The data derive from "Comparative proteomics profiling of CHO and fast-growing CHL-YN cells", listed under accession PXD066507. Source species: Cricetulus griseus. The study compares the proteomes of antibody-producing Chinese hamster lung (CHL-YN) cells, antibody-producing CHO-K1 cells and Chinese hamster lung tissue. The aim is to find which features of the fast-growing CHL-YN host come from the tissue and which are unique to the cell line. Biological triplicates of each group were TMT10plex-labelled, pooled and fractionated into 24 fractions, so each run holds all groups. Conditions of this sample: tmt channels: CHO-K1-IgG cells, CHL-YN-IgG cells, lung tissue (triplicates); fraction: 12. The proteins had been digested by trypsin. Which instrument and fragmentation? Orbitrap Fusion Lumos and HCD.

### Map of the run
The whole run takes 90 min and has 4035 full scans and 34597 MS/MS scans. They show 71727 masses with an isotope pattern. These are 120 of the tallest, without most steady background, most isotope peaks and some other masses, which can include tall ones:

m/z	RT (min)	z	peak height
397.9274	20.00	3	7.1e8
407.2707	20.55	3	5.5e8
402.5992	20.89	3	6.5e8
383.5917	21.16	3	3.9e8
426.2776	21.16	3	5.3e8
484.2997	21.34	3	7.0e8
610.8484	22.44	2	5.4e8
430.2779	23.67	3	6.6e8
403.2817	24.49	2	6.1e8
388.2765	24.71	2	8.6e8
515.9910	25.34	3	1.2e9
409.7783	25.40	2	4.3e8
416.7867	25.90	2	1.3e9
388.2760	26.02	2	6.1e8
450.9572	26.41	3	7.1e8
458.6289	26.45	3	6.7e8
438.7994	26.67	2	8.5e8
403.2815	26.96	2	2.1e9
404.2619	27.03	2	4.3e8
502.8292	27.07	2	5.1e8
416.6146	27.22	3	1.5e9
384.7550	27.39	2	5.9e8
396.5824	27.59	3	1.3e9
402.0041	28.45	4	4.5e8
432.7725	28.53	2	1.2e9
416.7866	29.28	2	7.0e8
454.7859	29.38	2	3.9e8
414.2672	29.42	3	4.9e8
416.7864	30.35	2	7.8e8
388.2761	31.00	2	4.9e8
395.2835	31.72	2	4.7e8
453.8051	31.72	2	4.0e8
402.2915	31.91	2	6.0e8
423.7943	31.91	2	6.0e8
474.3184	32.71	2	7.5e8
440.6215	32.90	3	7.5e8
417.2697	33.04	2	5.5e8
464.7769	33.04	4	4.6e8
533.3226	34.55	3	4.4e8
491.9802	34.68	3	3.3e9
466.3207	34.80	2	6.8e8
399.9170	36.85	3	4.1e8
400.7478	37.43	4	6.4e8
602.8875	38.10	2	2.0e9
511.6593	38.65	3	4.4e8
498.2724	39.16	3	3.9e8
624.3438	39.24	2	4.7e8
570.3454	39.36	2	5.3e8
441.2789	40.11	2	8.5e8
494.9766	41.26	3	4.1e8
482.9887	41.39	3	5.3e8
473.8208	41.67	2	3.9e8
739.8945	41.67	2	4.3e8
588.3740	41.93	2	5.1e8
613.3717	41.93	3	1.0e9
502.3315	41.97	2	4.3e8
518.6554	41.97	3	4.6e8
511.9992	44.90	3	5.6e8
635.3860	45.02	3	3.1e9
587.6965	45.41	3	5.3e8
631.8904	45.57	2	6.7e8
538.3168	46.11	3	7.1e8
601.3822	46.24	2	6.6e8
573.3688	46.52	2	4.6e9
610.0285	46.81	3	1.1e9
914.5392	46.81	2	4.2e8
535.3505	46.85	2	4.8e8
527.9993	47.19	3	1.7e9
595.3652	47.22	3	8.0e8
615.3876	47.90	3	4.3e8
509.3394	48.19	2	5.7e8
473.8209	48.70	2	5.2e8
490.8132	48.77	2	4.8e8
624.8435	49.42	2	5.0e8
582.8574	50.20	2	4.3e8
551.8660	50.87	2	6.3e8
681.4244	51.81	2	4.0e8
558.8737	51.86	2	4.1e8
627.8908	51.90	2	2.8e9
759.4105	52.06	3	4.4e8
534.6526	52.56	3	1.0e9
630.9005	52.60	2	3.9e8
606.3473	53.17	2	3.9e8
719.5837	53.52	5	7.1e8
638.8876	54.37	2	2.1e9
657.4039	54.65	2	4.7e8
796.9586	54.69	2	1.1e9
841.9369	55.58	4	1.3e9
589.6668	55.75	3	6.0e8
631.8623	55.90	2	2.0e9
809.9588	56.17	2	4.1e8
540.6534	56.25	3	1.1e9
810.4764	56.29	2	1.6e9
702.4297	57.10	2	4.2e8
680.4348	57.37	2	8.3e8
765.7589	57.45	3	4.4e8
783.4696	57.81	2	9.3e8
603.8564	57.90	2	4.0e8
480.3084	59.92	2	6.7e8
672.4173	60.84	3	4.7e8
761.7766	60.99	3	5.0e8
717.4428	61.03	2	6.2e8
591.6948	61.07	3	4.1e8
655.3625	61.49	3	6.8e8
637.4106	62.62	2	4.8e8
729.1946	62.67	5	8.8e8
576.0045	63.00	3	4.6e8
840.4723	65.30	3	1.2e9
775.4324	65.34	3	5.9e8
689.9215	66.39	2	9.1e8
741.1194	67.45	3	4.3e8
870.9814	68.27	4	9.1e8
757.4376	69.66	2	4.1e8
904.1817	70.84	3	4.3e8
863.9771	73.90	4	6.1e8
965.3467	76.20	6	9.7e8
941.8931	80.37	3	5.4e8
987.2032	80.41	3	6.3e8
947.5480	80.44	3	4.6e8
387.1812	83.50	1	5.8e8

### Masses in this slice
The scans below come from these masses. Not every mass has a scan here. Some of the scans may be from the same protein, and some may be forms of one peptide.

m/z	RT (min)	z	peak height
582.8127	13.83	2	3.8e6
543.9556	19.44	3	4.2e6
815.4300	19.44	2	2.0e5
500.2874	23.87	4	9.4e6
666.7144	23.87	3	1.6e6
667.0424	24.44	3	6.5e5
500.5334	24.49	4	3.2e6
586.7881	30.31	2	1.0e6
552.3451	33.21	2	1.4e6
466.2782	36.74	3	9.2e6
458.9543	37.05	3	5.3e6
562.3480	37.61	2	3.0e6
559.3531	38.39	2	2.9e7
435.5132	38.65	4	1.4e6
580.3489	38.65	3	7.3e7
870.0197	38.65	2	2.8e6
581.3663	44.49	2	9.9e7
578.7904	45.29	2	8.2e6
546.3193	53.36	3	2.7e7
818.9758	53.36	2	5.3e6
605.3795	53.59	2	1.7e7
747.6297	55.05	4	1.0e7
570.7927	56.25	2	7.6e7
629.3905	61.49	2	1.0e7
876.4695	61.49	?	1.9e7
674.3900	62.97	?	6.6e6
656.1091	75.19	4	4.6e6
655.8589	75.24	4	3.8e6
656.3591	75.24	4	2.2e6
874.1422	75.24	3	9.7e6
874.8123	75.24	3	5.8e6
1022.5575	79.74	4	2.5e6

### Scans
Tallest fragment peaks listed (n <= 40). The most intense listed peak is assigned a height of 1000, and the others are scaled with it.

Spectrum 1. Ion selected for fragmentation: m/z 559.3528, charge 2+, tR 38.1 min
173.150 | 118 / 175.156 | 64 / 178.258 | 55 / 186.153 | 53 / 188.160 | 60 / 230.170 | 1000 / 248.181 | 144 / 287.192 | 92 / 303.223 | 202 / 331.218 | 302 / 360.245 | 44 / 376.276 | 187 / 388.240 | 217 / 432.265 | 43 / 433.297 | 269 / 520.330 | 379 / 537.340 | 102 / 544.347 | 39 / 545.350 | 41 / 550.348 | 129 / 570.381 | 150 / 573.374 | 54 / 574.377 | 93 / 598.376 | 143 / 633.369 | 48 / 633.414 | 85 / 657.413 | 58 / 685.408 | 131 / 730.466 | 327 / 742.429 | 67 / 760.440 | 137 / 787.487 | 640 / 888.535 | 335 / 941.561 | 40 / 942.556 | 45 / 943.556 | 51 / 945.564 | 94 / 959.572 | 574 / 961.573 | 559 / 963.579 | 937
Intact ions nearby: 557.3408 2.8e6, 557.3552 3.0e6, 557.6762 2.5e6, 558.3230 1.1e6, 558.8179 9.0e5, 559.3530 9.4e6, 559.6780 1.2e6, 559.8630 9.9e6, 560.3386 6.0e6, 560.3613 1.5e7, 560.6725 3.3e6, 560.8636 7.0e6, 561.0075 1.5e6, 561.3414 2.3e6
Matches: {"(tmt)-TGPLSGK(tmt)": 0.99}
Peak annotations: 230.170: whole tag, 303.223: a1, 331.218: b1, 360.245: a2, 376.276: y1, 388.240: b2, 433.297: y2, 520.330: y3, 550.348: precursor-H2O^2, 570.381: a4, 598.376: b4, 633.414: y4, 657.413: a5, 685.408: b5, 730.466: y5, 742.429: b6, 787.487: y6

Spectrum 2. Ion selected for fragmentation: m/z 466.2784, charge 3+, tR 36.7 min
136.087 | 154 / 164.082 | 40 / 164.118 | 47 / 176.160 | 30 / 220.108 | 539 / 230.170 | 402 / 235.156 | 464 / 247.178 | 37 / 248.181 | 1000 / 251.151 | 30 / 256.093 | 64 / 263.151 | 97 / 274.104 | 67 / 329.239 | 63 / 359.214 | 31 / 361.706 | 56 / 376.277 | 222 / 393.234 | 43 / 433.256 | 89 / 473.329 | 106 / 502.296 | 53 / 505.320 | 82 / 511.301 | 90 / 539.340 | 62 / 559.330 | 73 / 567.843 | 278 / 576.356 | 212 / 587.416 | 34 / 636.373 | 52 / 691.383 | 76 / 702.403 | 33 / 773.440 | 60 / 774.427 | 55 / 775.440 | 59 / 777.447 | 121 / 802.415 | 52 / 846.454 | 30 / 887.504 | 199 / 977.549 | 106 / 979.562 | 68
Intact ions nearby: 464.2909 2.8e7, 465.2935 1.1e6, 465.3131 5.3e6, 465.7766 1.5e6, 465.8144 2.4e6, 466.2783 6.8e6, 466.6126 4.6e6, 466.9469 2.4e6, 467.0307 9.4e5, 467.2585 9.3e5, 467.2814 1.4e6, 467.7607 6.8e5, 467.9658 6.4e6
Matches: unassigned

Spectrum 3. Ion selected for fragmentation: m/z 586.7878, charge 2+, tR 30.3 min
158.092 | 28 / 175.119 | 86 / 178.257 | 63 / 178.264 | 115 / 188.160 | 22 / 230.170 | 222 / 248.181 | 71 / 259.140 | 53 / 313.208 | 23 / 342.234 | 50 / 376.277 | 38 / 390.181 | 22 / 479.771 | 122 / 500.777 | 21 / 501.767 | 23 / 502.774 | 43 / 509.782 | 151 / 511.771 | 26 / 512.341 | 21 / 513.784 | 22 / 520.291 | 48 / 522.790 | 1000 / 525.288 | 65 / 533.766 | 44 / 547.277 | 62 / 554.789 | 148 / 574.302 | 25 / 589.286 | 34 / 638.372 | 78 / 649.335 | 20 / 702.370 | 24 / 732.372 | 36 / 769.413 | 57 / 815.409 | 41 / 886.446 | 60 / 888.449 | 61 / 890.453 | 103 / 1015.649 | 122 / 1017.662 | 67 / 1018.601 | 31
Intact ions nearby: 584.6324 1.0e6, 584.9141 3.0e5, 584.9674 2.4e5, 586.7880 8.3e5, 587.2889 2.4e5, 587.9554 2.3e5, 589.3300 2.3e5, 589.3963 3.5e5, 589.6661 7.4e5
Matches: {"(tmt)-M(ox)M(ox)EIMTR": 0.90}
Peak annotations: 158.092: y1-NH3, 175.119: y1, 230.170: whole tag, 259.140: y2-NH3, 390.181: y3-NH3, 520.291: y4, 554.789: precursor-CH4SO^2, 589.286: b3-CH4SO, 649.335: y5, 702.370: b4-CH4SO, 732.372: y6-CH4SO

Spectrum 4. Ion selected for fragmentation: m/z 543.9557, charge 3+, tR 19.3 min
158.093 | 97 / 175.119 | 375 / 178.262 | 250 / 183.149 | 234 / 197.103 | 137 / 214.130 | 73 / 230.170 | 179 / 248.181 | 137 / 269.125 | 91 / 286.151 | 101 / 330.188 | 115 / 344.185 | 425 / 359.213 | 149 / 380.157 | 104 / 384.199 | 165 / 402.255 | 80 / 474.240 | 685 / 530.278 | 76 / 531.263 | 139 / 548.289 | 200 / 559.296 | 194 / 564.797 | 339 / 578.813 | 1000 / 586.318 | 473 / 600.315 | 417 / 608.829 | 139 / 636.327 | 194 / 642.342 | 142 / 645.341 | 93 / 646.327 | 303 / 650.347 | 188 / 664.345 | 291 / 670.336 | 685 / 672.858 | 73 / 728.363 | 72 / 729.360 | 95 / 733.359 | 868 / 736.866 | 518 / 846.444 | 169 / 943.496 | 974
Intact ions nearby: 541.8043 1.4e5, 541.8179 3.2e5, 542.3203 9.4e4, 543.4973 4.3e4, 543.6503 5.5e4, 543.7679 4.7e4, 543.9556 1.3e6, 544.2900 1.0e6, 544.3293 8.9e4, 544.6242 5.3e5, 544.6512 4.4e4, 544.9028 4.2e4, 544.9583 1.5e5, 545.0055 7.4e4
Matches: {"(tmt)-EDGRPISSGAQQR": 0.99}
Peak annotations: 158.093: y1-NH3, 175.119: y1, 214.130: int GR, 230.170: whole tag, 286.151: y2-NH3, 344.185: b4^2, 359.213: b1, 384.199: b5-NH3^2, 474.240: b2, 531.263: b3, 559.296: y5, 564.797: b9^2, 578.813: y11^2, 600.315: b10^2, 636.327: y12^2, 646.327: y6, 664.345: b11^2, 670.336: b4-NH3, 733.359: y7, 846.444: y8, 943.496: y9

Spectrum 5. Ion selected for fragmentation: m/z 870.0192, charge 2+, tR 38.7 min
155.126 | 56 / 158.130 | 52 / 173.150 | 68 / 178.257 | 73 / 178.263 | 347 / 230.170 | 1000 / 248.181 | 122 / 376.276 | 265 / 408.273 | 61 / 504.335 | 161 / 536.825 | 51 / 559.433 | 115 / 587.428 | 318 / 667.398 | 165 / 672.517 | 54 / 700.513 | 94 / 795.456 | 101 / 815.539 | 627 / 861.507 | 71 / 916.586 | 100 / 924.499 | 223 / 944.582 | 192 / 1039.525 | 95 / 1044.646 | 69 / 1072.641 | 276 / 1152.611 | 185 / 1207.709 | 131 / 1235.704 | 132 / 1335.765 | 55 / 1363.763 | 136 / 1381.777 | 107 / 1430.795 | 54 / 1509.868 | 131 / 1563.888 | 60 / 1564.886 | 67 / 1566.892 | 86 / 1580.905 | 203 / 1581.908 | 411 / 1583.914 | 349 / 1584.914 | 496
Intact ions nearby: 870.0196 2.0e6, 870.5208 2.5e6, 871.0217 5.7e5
Matches: {"(tmt)-K(tmt)LDEQYQK(tmt)": 0.99}
Peak annotations: 230.170: whole tag, 376.276: y1, 504.335: y2, 536.825: b5^2, 559.433: a1, 587.428: b1, 667.398: y3, 672.517: a2, 700.513: b2, 795.456: y4, 815.539: b3, 861.507: precursor-NH3^2, 916.586: a4, 924.499: y5, 944.582: b4, 1039.525: y6, 1044.646: a5, 1072.641: b5, 1152.611: y7, 1207.709: a6, 1235.704: b6, 1335.765: a7, 1363.763: b7

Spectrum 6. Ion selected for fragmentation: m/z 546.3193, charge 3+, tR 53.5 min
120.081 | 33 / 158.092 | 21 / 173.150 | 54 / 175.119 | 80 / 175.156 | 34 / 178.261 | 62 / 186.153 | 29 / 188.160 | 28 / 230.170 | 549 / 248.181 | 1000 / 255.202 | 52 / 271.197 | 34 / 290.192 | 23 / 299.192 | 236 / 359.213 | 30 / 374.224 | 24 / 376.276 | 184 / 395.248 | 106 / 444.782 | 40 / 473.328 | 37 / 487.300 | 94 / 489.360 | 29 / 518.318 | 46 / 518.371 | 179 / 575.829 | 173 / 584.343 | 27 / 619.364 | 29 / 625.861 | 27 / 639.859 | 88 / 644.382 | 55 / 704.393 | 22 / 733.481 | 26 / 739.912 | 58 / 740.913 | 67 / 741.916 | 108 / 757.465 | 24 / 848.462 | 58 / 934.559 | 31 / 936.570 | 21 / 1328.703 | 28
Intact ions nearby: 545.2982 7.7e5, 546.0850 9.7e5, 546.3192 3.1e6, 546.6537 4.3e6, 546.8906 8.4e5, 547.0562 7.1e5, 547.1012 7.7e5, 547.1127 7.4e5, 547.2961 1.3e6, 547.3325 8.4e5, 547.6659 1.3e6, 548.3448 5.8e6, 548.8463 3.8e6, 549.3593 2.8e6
Matches: {"(tmt)-SK(tmt)DVFDQLAR": 0.99}
Peak annotations: 120.081: Imm-F, 158.092: y1-NH3, 175.119: y1, 230.170: whole tag, 395.248: b3^2, 444.782: b4^2, 487.300: y4, 518.318: b5^2, 575.829: b6^2, 639.859: b7^2, 848.462: y7

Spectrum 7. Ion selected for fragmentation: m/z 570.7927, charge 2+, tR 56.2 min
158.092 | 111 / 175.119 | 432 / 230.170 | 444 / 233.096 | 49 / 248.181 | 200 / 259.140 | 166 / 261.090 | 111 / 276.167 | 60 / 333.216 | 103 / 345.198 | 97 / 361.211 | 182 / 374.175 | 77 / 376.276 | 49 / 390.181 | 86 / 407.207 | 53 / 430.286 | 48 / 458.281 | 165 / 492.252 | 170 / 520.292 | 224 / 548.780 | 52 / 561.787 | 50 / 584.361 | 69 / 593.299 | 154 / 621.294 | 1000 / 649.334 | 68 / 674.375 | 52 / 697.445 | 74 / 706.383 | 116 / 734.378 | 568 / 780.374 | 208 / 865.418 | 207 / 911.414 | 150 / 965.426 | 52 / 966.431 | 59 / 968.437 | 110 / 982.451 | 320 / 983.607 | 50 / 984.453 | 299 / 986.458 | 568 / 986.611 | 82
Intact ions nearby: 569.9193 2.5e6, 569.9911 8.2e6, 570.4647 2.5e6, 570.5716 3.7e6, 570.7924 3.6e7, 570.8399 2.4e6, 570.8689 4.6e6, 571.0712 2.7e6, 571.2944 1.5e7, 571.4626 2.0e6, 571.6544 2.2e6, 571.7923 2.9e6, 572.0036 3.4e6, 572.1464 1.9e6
Compared with scan 3, this peptide measures about 31.99 Da lighter. Shared peaks include that scan's y1, y4 and y5.
Matches: {"(tmt)-MMEIMTR": 0.99}
Peak annotations: 158.092: y1-NH3, 175.119: y1, 230.170: whole tag, 233.096: int MT, 259.140: y2-NH3, 261.090: int ME, 276.167: y2, 333.216: a1, 361.211: b1, 374.175: int MEI, 390.181: y3-NH3, 407.207: y3, 492.252: b2, 520.292: y4, 561.787: precursor-H2O^2, 593.299: a3, 621.294: b3, 649.334: y5, 706.383: a4, 734.378: b4, 780.374: y6, 865.418: b5

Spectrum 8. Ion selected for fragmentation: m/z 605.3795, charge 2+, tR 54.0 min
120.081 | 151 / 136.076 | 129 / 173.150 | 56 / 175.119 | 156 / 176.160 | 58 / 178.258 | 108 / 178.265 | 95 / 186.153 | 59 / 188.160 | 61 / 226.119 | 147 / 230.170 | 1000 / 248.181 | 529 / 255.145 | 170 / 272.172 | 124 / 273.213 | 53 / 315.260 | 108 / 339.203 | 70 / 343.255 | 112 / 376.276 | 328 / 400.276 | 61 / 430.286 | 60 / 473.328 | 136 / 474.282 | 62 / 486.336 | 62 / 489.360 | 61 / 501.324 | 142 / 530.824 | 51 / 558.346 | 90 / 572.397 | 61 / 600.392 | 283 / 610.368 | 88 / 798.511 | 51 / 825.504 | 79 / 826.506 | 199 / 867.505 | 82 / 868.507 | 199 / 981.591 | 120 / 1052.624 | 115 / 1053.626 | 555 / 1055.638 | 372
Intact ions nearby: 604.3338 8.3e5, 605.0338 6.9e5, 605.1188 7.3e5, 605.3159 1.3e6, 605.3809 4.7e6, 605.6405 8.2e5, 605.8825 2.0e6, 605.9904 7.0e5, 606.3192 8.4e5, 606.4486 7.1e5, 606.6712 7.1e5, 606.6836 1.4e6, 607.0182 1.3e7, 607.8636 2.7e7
Matches: {"(tmt)-LGTVPQIPR": 0.99}
Peak annotations: 175.119: y1, 230.170: whole tag, 255.145: y2-NH3, 272.172: y2, 315.260: a1, 339.203: int PQI, 343.255: b1, 400.276: b2, 473.328: a3, 501.324: b3, 572.397: a4, 600.392: b4, 610.368: y5, 825.504: b6, 867.505: y8

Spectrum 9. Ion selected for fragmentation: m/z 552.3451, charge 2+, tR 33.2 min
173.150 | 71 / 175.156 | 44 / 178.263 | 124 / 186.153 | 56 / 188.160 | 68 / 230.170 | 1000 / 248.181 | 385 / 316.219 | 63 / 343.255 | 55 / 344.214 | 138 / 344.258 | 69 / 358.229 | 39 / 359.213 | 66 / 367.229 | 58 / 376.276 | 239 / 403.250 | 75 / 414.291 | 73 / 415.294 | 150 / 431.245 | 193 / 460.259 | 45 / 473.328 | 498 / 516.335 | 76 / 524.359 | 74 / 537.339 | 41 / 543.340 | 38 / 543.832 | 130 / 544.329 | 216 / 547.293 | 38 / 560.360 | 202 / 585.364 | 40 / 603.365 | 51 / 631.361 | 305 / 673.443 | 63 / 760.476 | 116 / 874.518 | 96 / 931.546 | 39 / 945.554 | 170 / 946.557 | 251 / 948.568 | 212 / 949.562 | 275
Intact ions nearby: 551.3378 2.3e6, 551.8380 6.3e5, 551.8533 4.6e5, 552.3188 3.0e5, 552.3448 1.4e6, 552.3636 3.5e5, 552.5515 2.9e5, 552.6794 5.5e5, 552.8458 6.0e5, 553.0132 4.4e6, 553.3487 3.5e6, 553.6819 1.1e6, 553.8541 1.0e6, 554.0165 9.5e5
Matches: {"(tmt)-GGSLPSK(tmt)": 0.35, "(tmt)-GGSLSPK(tmt)": 0.10}
The order of two neighbouring residues is in doubt.
Peak annotations, taking the likeliest candidate: 230.170: whole tag, 316.219: a2, 344.214: b2, 376.276: y1, 403.250: a3, 431.245: b3, 516.335: a4, 543.340: precursor-H2O^2, 543.832: precursor-NH3^2, 544.329: b4, 560.360: y3, 673.443: y4, 760.476: y5

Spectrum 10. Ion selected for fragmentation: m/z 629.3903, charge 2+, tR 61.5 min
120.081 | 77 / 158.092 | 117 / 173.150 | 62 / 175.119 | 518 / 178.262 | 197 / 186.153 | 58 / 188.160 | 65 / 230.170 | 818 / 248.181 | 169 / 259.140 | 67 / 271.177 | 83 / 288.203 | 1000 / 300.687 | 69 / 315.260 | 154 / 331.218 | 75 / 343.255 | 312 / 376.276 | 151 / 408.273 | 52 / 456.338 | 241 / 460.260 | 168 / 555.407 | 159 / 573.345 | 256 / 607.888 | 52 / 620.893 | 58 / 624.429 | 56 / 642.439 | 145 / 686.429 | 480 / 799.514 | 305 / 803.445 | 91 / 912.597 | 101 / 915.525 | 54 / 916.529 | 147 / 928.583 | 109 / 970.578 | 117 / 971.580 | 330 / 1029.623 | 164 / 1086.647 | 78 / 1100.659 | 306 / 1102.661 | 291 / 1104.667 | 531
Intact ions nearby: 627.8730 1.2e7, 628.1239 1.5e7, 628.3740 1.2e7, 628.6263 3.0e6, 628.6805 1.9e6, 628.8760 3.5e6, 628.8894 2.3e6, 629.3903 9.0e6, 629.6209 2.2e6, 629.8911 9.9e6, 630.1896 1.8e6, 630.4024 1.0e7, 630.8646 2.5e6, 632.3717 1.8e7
Matches: {"(tmt)-LIVSVNDLR": 0.99}
Peak annotations: 158.092: y1-NH3, 175.119: y1, 230.170: whole tag, 259.140: y4^2, 271.177: y2-NH3, 288.203: y2, 315.260: a1, 343.255: b1, 456.338: b2, 555.407: b3, 624.429: b4-H2O, 642.439: b4, 915.525: y8, 970.578: b7
Probable co-eluting peptide: (tmt)-TEIIILATR (2+, m/z 629.90): 460.260: b2, 573.345: b3, 686.429: b4, 799.514: b5, 912.597: b6, 928.583: y8

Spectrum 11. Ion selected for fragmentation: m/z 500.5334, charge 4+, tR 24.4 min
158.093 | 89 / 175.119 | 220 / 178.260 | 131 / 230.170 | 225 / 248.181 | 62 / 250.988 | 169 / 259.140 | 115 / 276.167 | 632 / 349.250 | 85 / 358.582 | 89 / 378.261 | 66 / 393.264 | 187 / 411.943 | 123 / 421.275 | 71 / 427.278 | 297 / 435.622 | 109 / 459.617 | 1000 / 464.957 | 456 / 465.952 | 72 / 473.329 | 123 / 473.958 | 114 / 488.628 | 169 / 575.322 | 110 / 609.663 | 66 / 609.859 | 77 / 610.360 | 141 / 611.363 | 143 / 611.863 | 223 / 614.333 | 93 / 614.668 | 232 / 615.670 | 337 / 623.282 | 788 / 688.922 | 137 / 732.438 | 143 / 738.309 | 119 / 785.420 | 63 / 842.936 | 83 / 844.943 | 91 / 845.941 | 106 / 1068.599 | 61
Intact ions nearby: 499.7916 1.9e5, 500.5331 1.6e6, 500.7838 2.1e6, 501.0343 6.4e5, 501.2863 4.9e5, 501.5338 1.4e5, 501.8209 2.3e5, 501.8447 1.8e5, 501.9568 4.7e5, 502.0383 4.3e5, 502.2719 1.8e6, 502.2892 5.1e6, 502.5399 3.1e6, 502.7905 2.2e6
Matches: {"(tmt)-K(tmt)K(tmt)ESTN(deam)SMETR": 0.99}
Peak annotations: 158.093: y1-NH3, 175.119: y1, 230.170: whole tag, 259.140: y2-NH3, 276.167: y2, 358.582: b3^3, 421.275: b5^3, 459.617: b6^3, 488.628: b7^3, 575.322: b9^3, 623.282: y5, 688.922: b6^2, 732.438: b7^2, 738.309: y6

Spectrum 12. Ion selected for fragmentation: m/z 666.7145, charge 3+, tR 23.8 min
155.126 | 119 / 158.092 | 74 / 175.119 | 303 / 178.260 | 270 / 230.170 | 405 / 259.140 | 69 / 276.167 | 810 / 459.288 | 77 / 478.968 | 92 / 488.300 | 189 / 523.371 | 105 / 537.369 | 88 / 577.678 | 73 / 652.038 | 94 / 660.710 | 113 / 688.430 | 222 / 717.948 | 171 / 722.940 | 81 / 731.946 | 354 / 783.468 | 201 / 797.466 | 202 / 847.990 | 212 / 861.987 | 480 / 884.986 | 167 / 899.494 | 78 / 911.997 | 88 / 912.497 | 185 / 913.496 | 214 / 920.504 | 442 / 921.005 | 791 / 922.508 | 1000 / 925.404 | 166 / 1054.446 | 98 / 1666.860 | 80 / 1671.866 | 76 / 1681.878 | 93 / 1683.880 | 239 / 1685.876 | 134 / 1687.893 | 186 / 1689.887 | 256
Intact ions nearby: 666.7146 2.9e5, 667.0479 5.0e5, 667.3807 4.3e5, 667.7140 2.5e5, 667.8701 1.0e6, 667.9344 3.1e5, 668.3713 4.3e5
Compared with scan 11, this peptide measures about 0.98 Da lighter. Shared peaks include scan 11's y1 and y2. Shifted by that mass, divided by the ion's charge: that scan's b6^2 to 688.430, b7^2 to 731.946.
Matches: {"(tmt)-K(tmt)K(tmt)ESTNSMETR": 0.99}
Peak annotations: 158.092: y1-NH3, 175.119: y1, 230.170: whole tag, 259.140: y2-NH3, 276.167: y2, 537.369: b3^2, 660.710: precursor-H2O^3, 688.430: b6^2, 722.940: b7-H2O^2, 731.946: b7^2, 797.466: b8^2, 861.987: b9^2, 925.404: y8, 1054.446: y9

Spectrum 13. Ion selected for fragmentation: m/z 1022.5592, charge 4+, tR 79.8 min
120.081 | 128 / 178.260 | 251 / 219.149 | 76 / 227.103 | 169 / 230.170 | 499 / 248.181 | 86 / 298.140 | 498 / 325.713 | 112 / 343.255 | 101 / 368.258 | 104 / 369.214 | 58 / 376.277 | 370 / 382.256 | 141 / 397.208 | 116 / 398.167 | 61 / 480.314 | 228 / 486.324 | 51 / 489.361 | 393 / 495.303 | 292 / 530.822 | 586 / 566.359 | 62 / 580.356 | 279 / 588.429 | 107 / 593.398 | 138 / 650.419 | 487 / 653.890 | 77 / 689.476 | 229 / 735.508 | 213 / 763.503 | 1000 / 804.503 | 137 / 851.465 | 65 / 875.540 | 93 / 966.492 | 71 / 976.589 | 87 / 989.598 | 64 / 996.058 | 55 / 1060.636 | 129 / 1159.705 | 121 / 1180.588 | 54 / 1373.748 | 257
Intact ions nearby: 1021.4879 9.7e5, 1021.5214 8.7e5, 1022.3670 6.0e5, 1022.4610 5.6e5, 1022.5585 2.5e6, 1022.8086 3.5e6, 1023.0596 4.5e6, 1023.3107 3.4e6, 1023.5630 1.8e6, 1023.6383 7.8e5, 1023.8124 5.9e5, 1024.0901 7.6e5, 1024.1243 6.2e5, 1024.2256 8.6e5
Matches: {"(tmt)-IHLGIPEAVFVEDVDSFMK(tmt)QPGNETADTVLK(tmt)": 0.99}
Peak annotations: 120.081: Imm-F, 227.103: int PE, 230.170: whole tag, 298.140: int PEA, 325.713: b4^2, 343.255: b1, 376.277: y1, 382.256: b5^2, 397.208: int GIPE, 398.167: int PGNE, 480.314: b2, 486.324: int K(tmt)Q, 489.361: y2, 495.303: b7^2, 530.822: b8^2, 580.356: b9^2, 588.429: y3, 593.398: b3, 650.419: b4, 653.890: b10^2, 689.476: y4, 735.508: a5, 763.503: b5, 804.503: y5, 875.540: y6, 976.589: y7, 989.598: b7, 1060.636: b8, 1159.705: b9, 1373.748: y11

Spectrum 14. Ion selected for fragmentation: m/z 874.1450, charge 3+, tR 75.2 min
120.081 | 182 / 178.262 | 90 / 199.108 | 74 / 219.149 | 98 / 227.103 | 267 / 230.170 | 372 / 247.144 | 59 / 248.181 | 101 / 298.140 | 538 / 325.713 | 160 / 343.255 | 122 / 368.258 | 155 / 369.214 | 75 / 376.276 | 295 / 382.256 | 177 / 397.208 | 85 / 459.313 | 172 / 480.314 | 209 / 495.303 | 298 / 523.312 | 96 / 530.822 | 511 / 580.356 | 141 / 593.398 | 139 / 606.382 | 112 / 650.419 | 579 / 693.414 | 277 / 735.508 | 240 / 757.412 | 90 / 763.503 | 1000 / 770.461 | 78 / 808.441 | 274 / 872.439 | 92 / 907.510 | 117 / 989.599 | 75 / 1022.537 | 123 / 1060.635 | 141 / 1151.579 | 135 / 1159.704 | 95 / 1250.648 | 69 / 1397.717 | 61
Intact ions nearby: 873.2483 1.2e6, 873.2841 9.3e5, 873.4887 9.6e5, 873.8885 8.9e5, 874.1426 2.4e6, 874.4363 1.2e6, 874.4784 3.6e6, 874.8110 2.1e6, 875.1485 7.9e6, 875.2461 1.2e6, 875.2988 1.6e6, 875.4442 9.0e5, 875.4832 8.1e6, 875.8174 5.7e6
Compared with scan 13, the neutral mass is about 1466.79 Da lighter. Shared peaks include that scan's b5^2, b7, b7^2, b8, b8^2, b9, b9^2 and y1.
Matches: {"(tmt)-IHLGIPEAVFVEDVDSFM(ox)K(tmt)": 0.99}
Peak annotations: 120.081: Imm-F, 199.108: int PE-CO, 219.149: int VF-CO, 227.103: int PE, 230.170: whole tag, 247.144: int VF, 298.140: int PEA, 325.713: b4^2, 343.255: b1, 376.276: y1, 382.256: b5^2, 397.208: int GIPE, 459.313: y2-CH4SO, 480.314: b2, 495.303: b7^2, 523.312: y2, 530.822: b8^2, 580.356: b9^2, 593.398: b3, 606.382: y3-CH4SO, 650.419: b4, 693.414: y4-CH4SO, 735.508: a5, 757.412: y4, 763.503: b5, 808.441: y5-CH4SO, 872.439: y5, 907.510: y6-CH4SO, 989.599: b7, 1022.537: y7-CH4SO, 1060.635: b8, 1151.579: y8-CH4SO, 1159.704: b9, 1250.648: y9-CH4SO, 1397.717: y10-CH4SO

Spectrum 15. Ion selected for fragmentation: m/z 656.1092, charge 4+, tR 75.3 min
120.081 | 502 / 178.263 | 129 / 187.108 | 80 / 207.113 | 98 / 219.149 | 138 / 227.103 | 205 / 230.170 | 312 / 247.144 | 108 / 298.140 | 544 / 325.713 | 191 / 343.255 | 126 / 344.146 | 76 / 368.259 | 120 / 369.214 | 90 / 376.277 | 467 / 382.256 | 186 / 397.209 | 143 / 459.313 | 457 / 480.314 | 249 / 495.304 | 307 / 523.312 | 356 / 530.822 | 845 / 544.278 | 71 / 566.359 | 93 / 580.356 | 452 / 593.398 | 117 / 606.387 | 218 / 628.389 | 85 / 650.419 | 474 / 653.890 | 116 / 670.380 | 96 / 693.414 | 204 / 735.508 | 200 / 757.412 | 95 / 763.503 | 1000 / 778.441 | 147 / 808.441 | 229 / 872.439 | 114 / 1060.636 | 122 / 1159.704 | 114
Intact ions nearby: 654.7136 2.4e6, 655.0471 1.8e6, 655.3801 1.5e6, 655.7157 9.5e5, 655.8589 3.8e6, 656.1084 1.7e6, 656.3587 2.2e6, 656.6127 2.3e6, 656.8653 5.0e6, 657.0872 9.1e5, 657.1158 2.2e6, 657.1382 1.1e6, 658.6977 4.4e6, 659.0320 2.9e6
Matches: {"(tmt)-IHLGIPEAVFVEDVDSFM(ox)K(tmt) via the M+1 peak": 0.99}
Peak annotations: 120.081: Imm-F, 219.149: int VF-CO, 227.103: int PE, 230.170: whole tag, 247.144: int VF, 298.140: int PEA, 325.713: b4^2, 343.255: b1, 344.146: int VED, 376.277: y1, 382.256: b5^2, 397.209: int GIPE, 459.313: y2-CH4SO, 480.314: b2, 495.304: b7^2, 523.312: y2, 530.822: b8^2, 544.278: int PEAVF, 580.356: b9^2, 593.398: b3, 650.419: b4, 653.890: b10^2, 670.380: y3, 693.414: y4-CH4SO, 735.508: a5, 757.412: y4, 763.503: b5, 808.441: y5-CH4SO, 872.439: y5, 1060.636: b8, 1159.704: b9

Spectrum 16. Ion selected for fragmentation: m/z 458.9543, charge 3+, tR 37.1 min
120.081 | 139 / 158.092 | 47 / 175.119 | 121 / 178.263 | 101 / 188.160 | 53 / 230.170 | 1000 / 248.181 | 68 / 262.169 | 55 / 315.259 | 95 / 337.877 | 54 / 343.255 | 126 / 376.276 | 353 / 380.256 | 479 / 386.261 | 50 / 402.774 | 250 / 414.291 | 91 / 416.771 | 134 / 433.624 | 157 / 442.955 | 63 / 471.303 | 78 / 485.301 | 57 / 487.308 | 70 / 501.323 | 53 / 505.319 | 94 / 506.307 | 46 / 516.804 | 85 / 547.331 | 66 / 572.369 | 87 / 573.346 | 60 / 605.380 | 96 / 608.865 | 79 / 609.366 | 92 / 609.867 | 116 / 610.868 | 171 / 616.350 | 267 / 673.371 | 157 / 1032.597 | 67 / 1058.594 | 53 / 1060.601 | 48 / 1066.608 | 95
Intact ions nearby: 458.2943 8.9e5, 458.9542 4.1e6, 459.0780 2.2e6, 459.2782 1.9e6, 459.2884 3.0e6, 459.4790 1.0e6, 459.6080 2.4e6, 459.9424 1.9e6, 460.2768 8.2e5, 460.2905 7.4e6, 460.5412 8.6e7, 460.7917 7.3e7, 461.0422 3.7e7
Matches: {"(tmt)-IASDGLK(tmt)GR": 0.99}
Peak annotations: 158.092: y1-NH3, 175.119: y1, 230.170: whole tag, 315.259: a1, 343.255: b1, 380.256: y5^2, 414.291: b2, 501.323: b3, 516.804: y8^2, 616.350: b4, 673.371: b5, 1032.597: y8

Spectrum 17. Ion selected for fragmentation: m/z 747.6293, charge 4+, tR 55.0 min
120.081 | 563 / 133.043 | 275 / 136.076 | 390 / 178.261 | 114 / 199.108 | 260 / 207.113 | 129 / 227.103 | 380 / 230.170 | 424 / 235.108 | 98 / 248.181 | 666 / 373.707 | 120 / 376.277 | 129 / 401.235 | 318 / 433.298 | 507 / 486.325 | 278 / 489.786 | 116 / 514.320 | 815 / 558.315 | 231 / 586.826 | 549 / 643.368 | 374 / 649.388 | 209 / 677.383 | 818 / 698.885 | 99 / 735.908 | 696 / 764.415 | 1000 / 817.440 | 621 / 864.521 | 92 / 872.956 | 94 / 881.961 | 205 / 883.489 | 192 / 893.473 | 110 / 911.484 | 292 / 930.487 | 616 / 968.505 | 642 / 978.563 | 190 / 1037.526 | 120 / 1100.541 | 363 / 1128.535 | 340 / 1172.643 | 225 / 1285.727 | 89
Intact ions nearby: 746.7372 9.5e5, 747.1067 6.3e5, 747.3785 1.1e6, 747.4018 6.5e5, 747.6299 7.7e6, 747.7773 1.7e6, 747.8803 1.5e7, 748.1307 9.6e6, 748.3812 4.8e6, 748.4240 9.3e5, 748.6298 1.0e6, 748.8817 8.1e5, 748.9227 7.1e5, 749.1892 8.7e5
Matches: no confident match

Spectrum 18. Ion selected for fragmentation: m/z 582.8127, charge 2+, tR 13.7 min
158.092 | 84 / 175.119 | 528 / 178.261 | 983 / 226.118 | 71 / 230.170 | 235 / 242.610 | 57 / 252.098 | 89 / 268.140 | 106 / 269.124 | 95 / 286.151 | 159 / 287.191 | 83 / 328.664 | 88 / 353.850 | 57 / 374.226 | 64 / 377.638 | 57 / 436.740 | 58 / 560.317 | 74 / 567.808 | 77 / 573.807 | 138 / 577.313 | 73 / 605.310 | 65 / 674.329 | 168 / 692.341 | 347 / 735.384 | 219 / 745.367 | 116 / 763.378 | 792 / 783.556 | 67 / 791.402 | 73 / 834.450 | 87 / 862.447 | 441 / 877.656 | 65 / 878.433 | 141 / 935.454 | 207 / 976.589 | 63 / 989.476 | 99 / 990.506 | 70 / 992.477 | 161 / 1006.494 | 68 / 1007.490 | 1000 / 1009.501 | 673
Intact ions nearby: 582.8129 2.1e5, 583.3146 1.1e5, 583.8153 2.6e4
Matches: {"(tmt)-GSSGSSAVQR": 0.99}
Peak annotations: 158.092: y1-NH3, 175.119: y1, 230.170: whole tag, 286.151: y2-NH3, 287.191: b1, 374.226: b2, 560.317: y5, 573.807: precursor-H2O^2, 577.313: a5, 605.310: b5, 674.329: b6-H2O, 692.341: b6, 735.384: a7, 745.367: b7-H2O, 763.378: b7, 791.402: y8, 834.450: a8, 862.447: b8, 878.433: y9, 990.506: b9

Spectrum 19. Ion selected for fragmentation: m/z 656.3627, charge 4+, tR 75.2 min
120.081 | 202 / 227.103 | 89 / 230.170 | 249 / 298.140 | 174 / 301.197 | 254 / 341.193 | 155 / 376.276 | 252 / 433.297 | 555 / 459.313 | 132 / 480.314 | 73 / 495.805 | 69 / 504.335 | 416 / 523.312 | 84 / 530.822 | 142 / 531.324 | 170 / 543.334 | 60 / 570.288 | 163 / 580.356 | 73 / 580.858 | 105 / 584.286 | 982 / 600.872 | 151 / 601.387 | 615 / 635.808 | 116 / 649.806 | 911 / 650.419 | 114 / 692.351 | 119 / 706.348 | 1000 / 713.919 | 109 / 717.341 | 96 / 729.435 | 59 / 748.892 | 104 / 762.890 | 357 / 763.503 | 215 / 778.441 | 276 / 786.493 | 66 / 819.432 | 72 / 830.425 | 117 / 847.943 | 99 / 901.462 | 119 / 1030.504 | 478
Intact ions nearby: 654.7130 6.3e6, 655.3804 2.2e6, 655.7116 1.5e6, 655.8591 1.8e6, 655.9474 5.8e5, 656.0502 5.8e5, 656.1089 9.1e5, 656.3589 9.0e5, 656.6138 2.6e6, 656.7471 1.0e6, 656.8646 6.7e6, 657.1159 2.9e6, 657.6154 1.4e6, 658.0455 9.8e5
Matches: {"(tmt)-IHLGIPEAVFVEDVDSFM(ox)K(tmt) via the M+2 peak": 0.80}
Peak annotations: 120.081: Imm-F, 230.170: whole tag, 376.276: y1, 459.313: y2-CH4SO, 480.314: b2, 523.312: y2, 530.822: b8^2, 531.324: b8^2 isotope, 580.356: b9^2, 580.858: b9^2 isotope, 650.419: b4, 763.503: b5

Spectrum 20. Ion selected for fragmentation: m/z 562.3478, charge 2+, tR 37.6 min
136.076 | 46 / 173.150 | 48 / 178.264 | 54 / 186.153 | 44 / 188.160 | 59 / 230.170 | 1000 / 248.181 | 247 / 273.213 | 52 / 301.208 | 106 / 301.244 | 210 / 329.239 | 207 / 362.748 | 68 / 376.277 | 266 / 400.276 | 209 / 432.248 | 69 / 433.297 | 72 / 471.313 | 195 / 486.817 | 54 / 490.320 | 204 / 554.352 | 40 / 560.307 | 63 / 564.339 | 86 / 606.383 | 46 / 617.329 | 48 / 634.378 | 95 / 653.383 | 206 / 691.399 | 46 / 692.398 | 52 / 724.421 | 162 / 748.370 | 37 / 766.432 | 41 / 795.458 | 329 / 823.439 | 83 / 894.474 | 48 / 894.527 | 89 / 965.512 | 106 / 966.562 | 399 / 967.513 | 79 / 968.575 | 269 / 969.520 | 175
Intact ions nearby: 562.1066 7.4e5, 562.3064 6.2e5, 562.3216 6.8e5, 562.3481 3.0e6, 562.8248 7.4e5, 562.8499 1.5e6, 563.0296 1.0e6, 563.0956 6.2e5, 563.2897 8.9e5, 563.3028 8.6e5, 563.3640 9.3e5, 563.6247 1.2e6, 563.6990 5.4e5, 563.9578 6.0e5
Matches: {"(tmt)-VAAYGGK(tmt)": 0.99}
Peak annotations: 136.076: Imm-Y, 230.170: whole tag, 301.244: a1, 329.239: b1, 376.277: y1, 400.276: b2, 433.297: y2, 471.313: b3, 490.320: y3, 606.383: a4, 634.378: b4, 653.383: y4, 691.399: b5, 724.421: y5, 795.458: y6

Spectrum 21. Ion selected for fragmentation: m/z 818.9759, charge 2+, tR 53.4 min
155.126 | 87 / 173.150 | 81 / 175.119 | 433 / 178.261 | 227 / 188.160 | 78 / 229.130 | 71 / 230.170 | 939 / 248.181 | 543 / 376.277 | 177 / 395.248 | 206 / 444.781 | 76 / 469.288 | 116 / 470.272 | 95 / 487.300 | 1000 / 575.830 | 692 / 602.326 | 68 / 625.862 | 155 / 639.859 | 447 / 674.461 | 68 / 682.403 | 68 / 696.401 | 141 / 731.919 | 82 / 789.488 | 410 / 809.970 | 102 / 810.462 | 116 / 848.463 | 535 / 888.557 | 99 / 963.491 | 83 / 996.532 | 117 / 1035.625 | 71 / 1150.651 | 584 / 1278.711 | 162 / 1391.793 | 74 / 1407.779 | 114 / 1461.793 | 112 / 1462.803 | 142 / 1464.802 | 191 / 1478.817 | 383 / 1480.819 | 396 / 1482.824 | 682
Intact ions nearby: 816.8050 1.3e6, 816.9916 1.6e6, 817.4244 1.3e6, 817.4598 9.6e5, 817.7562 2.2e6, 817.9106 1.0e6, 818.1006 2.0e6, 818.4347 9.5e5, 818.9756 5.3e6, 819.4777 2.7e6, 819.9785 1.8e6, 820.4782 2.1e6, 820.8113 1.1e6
The same neutral mass as scan 6, at another charge and at about the same time. Shared peaks include scan 6's b6^2, b7^2, y1, y4 and y7.
Matches: {"(tmt)-SK(tmt)DVFDQLAR": 0.99}
Peak annotations: 175.119: y1, 229.130: y2-NH3, 230.170: whole tag, 469.288: y4-H2O, 470.272: y4-NH3, 487.300: y4, 575.830: b6^2, 602.326: y5, 639.859: b7^2, 674.461: b2, 696.401: b8^2, 731.919: b9^2, 789.488: b3, 809.970: precursor-H2O^2, 810.462: precursor-NH3^2, 848.463: y7, 888.557: b4, 963.491: y8, 1035.625: b5, 1150.651: b6, 1278.711: b7, 1391.793: b8

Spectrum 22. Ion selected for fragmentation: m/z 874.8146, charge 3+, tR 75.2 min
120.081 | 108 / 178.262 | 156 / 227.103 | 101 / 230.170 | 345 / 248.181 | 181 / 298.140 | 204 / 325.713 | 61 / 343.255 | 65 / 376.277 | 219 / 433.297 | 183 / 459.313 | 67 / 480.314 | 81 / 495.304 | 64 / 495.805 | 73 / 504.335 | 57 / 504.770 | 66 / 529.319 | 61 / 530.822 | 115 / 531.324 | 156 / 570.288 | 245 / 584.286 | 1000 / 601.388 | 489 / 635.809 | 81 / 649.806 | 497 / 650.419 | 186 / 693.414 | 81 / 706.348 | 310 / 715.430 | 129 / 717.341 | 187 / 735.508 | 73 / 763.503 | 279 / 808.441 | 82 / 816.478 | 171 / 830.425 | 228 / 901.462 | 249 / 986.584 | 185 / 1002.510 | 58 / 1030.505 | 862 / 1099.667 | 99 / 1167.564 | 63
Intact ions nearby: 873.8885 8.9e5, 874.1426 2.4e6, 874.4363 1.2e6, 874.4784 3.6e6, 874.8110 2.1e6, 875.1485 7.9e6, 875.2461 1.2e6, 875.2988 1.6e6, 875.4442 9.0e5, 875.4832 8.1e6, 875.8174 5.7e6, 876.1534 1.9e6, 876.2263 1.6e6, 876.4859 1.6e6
Matches: {"(tmt)-IHLGIPEAVFVEDVDSFM(ox)K(tmt) via the M+2 peak": 0.70}
Peak annotations: 120.081: Imm-F, 230.170: whole tag, 325.713: b4^2, 343.255: b1, 376.277: y1, 459.313: y2-CH4SO, 480.314: b2, 495.304: b7^2, 495.805: b7^2 isotope, 530.822: b8^2, 531.324: b8^2 isotope, 650.419: b4, 693.414: y4-CH4SO, 735.508: a5, 763.503: b5, 808.441: y5-CH4SO

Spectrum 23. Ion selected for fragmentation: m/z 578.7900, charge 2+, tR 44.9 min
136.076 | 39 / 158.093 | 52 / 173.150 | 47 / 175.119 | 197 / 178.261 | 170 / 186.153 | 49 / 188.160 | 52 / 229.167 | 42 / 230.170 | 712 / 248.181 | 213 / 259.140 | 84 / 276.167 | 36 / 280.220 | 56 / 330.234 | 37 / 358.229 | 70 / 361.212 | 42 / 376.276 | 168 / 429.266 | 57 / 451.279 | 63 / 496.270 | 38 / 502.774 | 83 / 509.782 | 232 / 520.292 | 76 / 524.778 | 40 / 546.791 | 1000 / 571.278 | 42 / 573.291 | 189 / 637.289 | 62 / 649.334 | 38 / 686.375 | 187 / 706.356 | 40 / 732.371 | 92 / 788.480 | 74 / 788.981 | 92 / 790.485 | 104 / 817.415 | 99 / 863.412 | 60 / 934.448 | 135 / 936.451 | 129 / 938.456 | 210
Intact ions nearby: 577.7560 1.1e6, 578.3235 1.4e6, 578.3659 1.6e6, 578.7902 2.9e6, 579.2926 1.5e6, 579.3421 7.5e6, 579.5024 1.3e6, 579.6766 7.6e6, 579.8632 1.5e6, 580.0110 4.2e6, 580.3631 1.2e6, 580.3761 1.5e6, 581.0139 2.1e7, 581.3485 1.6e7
Relative to scan 3, this peptide measures about 16.00 Da lighter. Shared peaks include that scan's y1, y4 and y5.
Matches: {"(tmt)-MM(ox)EIMTR": 0.85}
Peak annotations: 158.093: y1-NH3, 175.119: y1, 230.170: whole tag, 259.140: y2-NH3, 276.167: y2, 361.212: b1, 520.292: y4, 546.791: precursor-CH4SO^2, 573.291: b3-CH4SO, 637.289: b3, 649.334: y5, 686.375: b4-CH4SO, 732.371: y6-CH4SO, 817.415: b5-CH4SO

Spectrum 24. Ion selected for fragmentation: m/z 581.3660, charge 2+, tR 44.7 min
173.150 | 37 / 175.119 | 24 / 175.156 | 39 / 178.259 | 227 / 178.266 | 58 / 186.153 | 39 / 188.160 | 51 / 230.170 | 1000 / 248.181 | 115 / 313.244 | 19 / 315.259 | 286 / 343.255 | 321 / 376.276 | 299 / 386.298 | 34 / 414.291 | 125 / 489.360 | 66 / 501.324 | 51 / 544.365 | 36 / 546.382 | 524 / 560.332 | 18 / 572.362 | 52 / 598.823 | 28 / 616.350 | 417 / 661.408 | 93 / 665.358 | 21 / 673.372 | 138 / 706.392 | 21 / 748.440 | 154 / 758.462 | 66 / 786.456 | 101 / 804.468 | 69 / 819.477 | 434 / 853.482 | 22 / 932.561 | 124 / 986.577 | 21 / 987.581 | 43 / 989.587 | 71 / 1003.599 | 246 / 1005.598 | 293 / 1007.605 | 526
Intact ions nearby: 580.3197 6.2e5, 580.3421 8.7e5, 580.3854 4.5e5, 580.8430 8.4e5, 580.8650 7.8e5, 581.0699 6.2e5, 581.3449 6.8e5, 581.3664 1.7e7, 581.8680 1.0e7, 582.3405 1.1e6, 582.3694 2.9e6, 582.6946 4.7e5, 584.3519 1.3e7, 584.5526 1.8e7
Against scan 16, the neutral mass is about 213.12 Da lighter. The peaks in common include that scan's b1, b2, b3, b4 and b5. Moved by the same mass: that scan's y8 to 819.477 (y6 here).
Matches: {"(tmt)-IASDGLK(tmt)": 0.99}
Peak annotations: 230.170: whole tag, 315.259: a1, 343.255: b1, 376.276: y1, 386.298: a2, 414.291: b2, 489.360: y2, 501.324: b3, 546.382: y3, 572.362: precursor-H2O^2, 616.350: b4, 661.408: y4, 673.372: b5, 748.440: y5, 758.462: a6, 786.456: b6, 819.477: y6

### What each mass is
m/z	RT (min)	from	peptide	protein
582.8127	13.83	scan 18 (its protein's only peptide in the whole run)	(tmt)-GSSGSSAVQR	Limd2 (rests on one peptide)
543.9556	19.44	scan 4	(tmt)-EDGRPISSGAQQR	Hspg2
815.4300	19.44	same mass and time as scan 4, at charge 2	(tmt)-EDGRPISSGAQQR	Hspg2
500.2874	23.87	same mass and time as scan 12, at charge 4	(tmt)-K(tmt)K(tmt)ESTNSMETR	Vbp1
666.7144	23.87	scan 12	(tmt)-K(tmt)K(tmt)ESTNSMETR	Vbp1
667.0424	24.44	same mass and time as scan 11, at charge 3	(tmt)-K(tmt)K(tmt)ESTN(deam)SMETR	Vbp1
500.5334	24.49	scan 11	(tmt)-K(tmt)K(tmt)ESTN(deam)SMETR	Vbp1
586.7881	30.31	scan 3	(tmt)-M(ox)M(ox)EIMTR	Rps3a
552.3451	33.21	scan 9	(tmt)-GGSLPSK(tmt) (only a guess)	Hspg2, if the peptide is right
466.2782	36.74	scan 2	unlabelled	-
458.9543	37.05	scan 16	(tmt)-IASDGLK(tmt)GR	Rps3a
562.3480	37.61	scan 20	(tmt)-VAAYGGK(tmt)	Hspg2
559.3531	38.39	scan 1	(tmt)-TGPLSGK(tmt)	Ddx5
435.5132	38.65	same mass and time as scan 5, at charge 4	(tmt)-K(tmt)LDEQYQK(tmt)	Vbp1
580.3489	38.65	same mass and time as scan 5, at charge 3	(tmt)-K(tmt)LDEQYQK(tmt)	Vbp1
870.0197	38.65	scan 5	(tmt)-K(tmt)LDEQYQK(tmt)	Vbp1
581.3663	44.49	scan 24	(tmt)-IASDGLK(tmt)	Rps3a
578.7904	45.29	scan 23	(tmt)-MM(ox)EIMTR	Rps3a
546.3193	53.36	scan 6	(tmt)-SK(tmt)DVFDQLAR	Mcm3
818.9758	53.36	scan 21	(tmt)-SK(tmt)DVFDQLAR	Mcm3
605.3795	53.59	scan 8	(tmt)-LGTVPQIPR	Hspg2
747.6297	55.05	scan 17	unlabelled	-
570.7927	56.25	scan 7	(tmt)-MMEIMTR	Rps3a
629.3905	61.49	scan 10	(tmt)-LIVSVNDLR	Mcm3
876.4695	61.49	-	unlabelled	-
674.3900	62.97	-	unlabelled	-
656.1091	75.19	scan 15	(tmt)-IHLGIPEAVFVEDVDSFM(ox)K(tmt) via the M+1 peak	Vbp1
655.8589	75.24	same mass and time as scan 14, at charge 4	(tmt)-IHLGIPEAVFVEDVDSFM(ox)K(tmt)	Vbp1
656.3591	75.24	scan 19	(tmt)-IHLGIPEAVFVEDVDSFM(ox)K(tmt) via the M+2 peak (uncertain)	Vbp1, if the peptide is right
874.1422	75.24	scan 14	(tmt)-IHLGIPEAVFVEDVDSFM(ox)K(tmt)	Vbp1
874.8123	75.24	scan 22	(tmt)-IHLGIPEAVFVEDVDSFM(ox)K(tmt) via the M+2 peak (uncertain)	Vbp1, if the peptide is right
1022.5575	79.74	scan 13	(tmt)-IHLGIPEAVFVEDVDSFMK(tmt)QPGNETADTVLK(tmt)	Vbp1

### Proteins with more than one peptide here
- Scans 3, 7, 16, 23 and 24: 3 peptides of Small ribosomal subunit protein eS1 (Rps3a, G3HKG8). These scans cover residues 57-65 and 168-174 of its 264 residues.
- Scans 4, 8 and 20: 3 peptides of Basement membrane-specific heparan sulfate proteoglycan core protein (Hspg2, A0A8C2N3A8). These scans cover residues 189-197, 1408-1414 and 1712-1724 of its 4388 residues. Scan 9 may belong here too.
- Scans 5, 11, 12, 13, 14 and 15: 4 peptides of Prefoldin subunit 3 (Vbp1, A0A061HZ44). These scans cover residues 20-58 and 93-103 of its 196 residues. Scans 19 and 22 may belong here too.
- Scans 6, 10 and 21: 2 peptides of DNA replication licensing factor MCM3 (Mcm3, A0A8C2LRD7). These scans cover residues 47-55 and 292-301 of its 807 residues.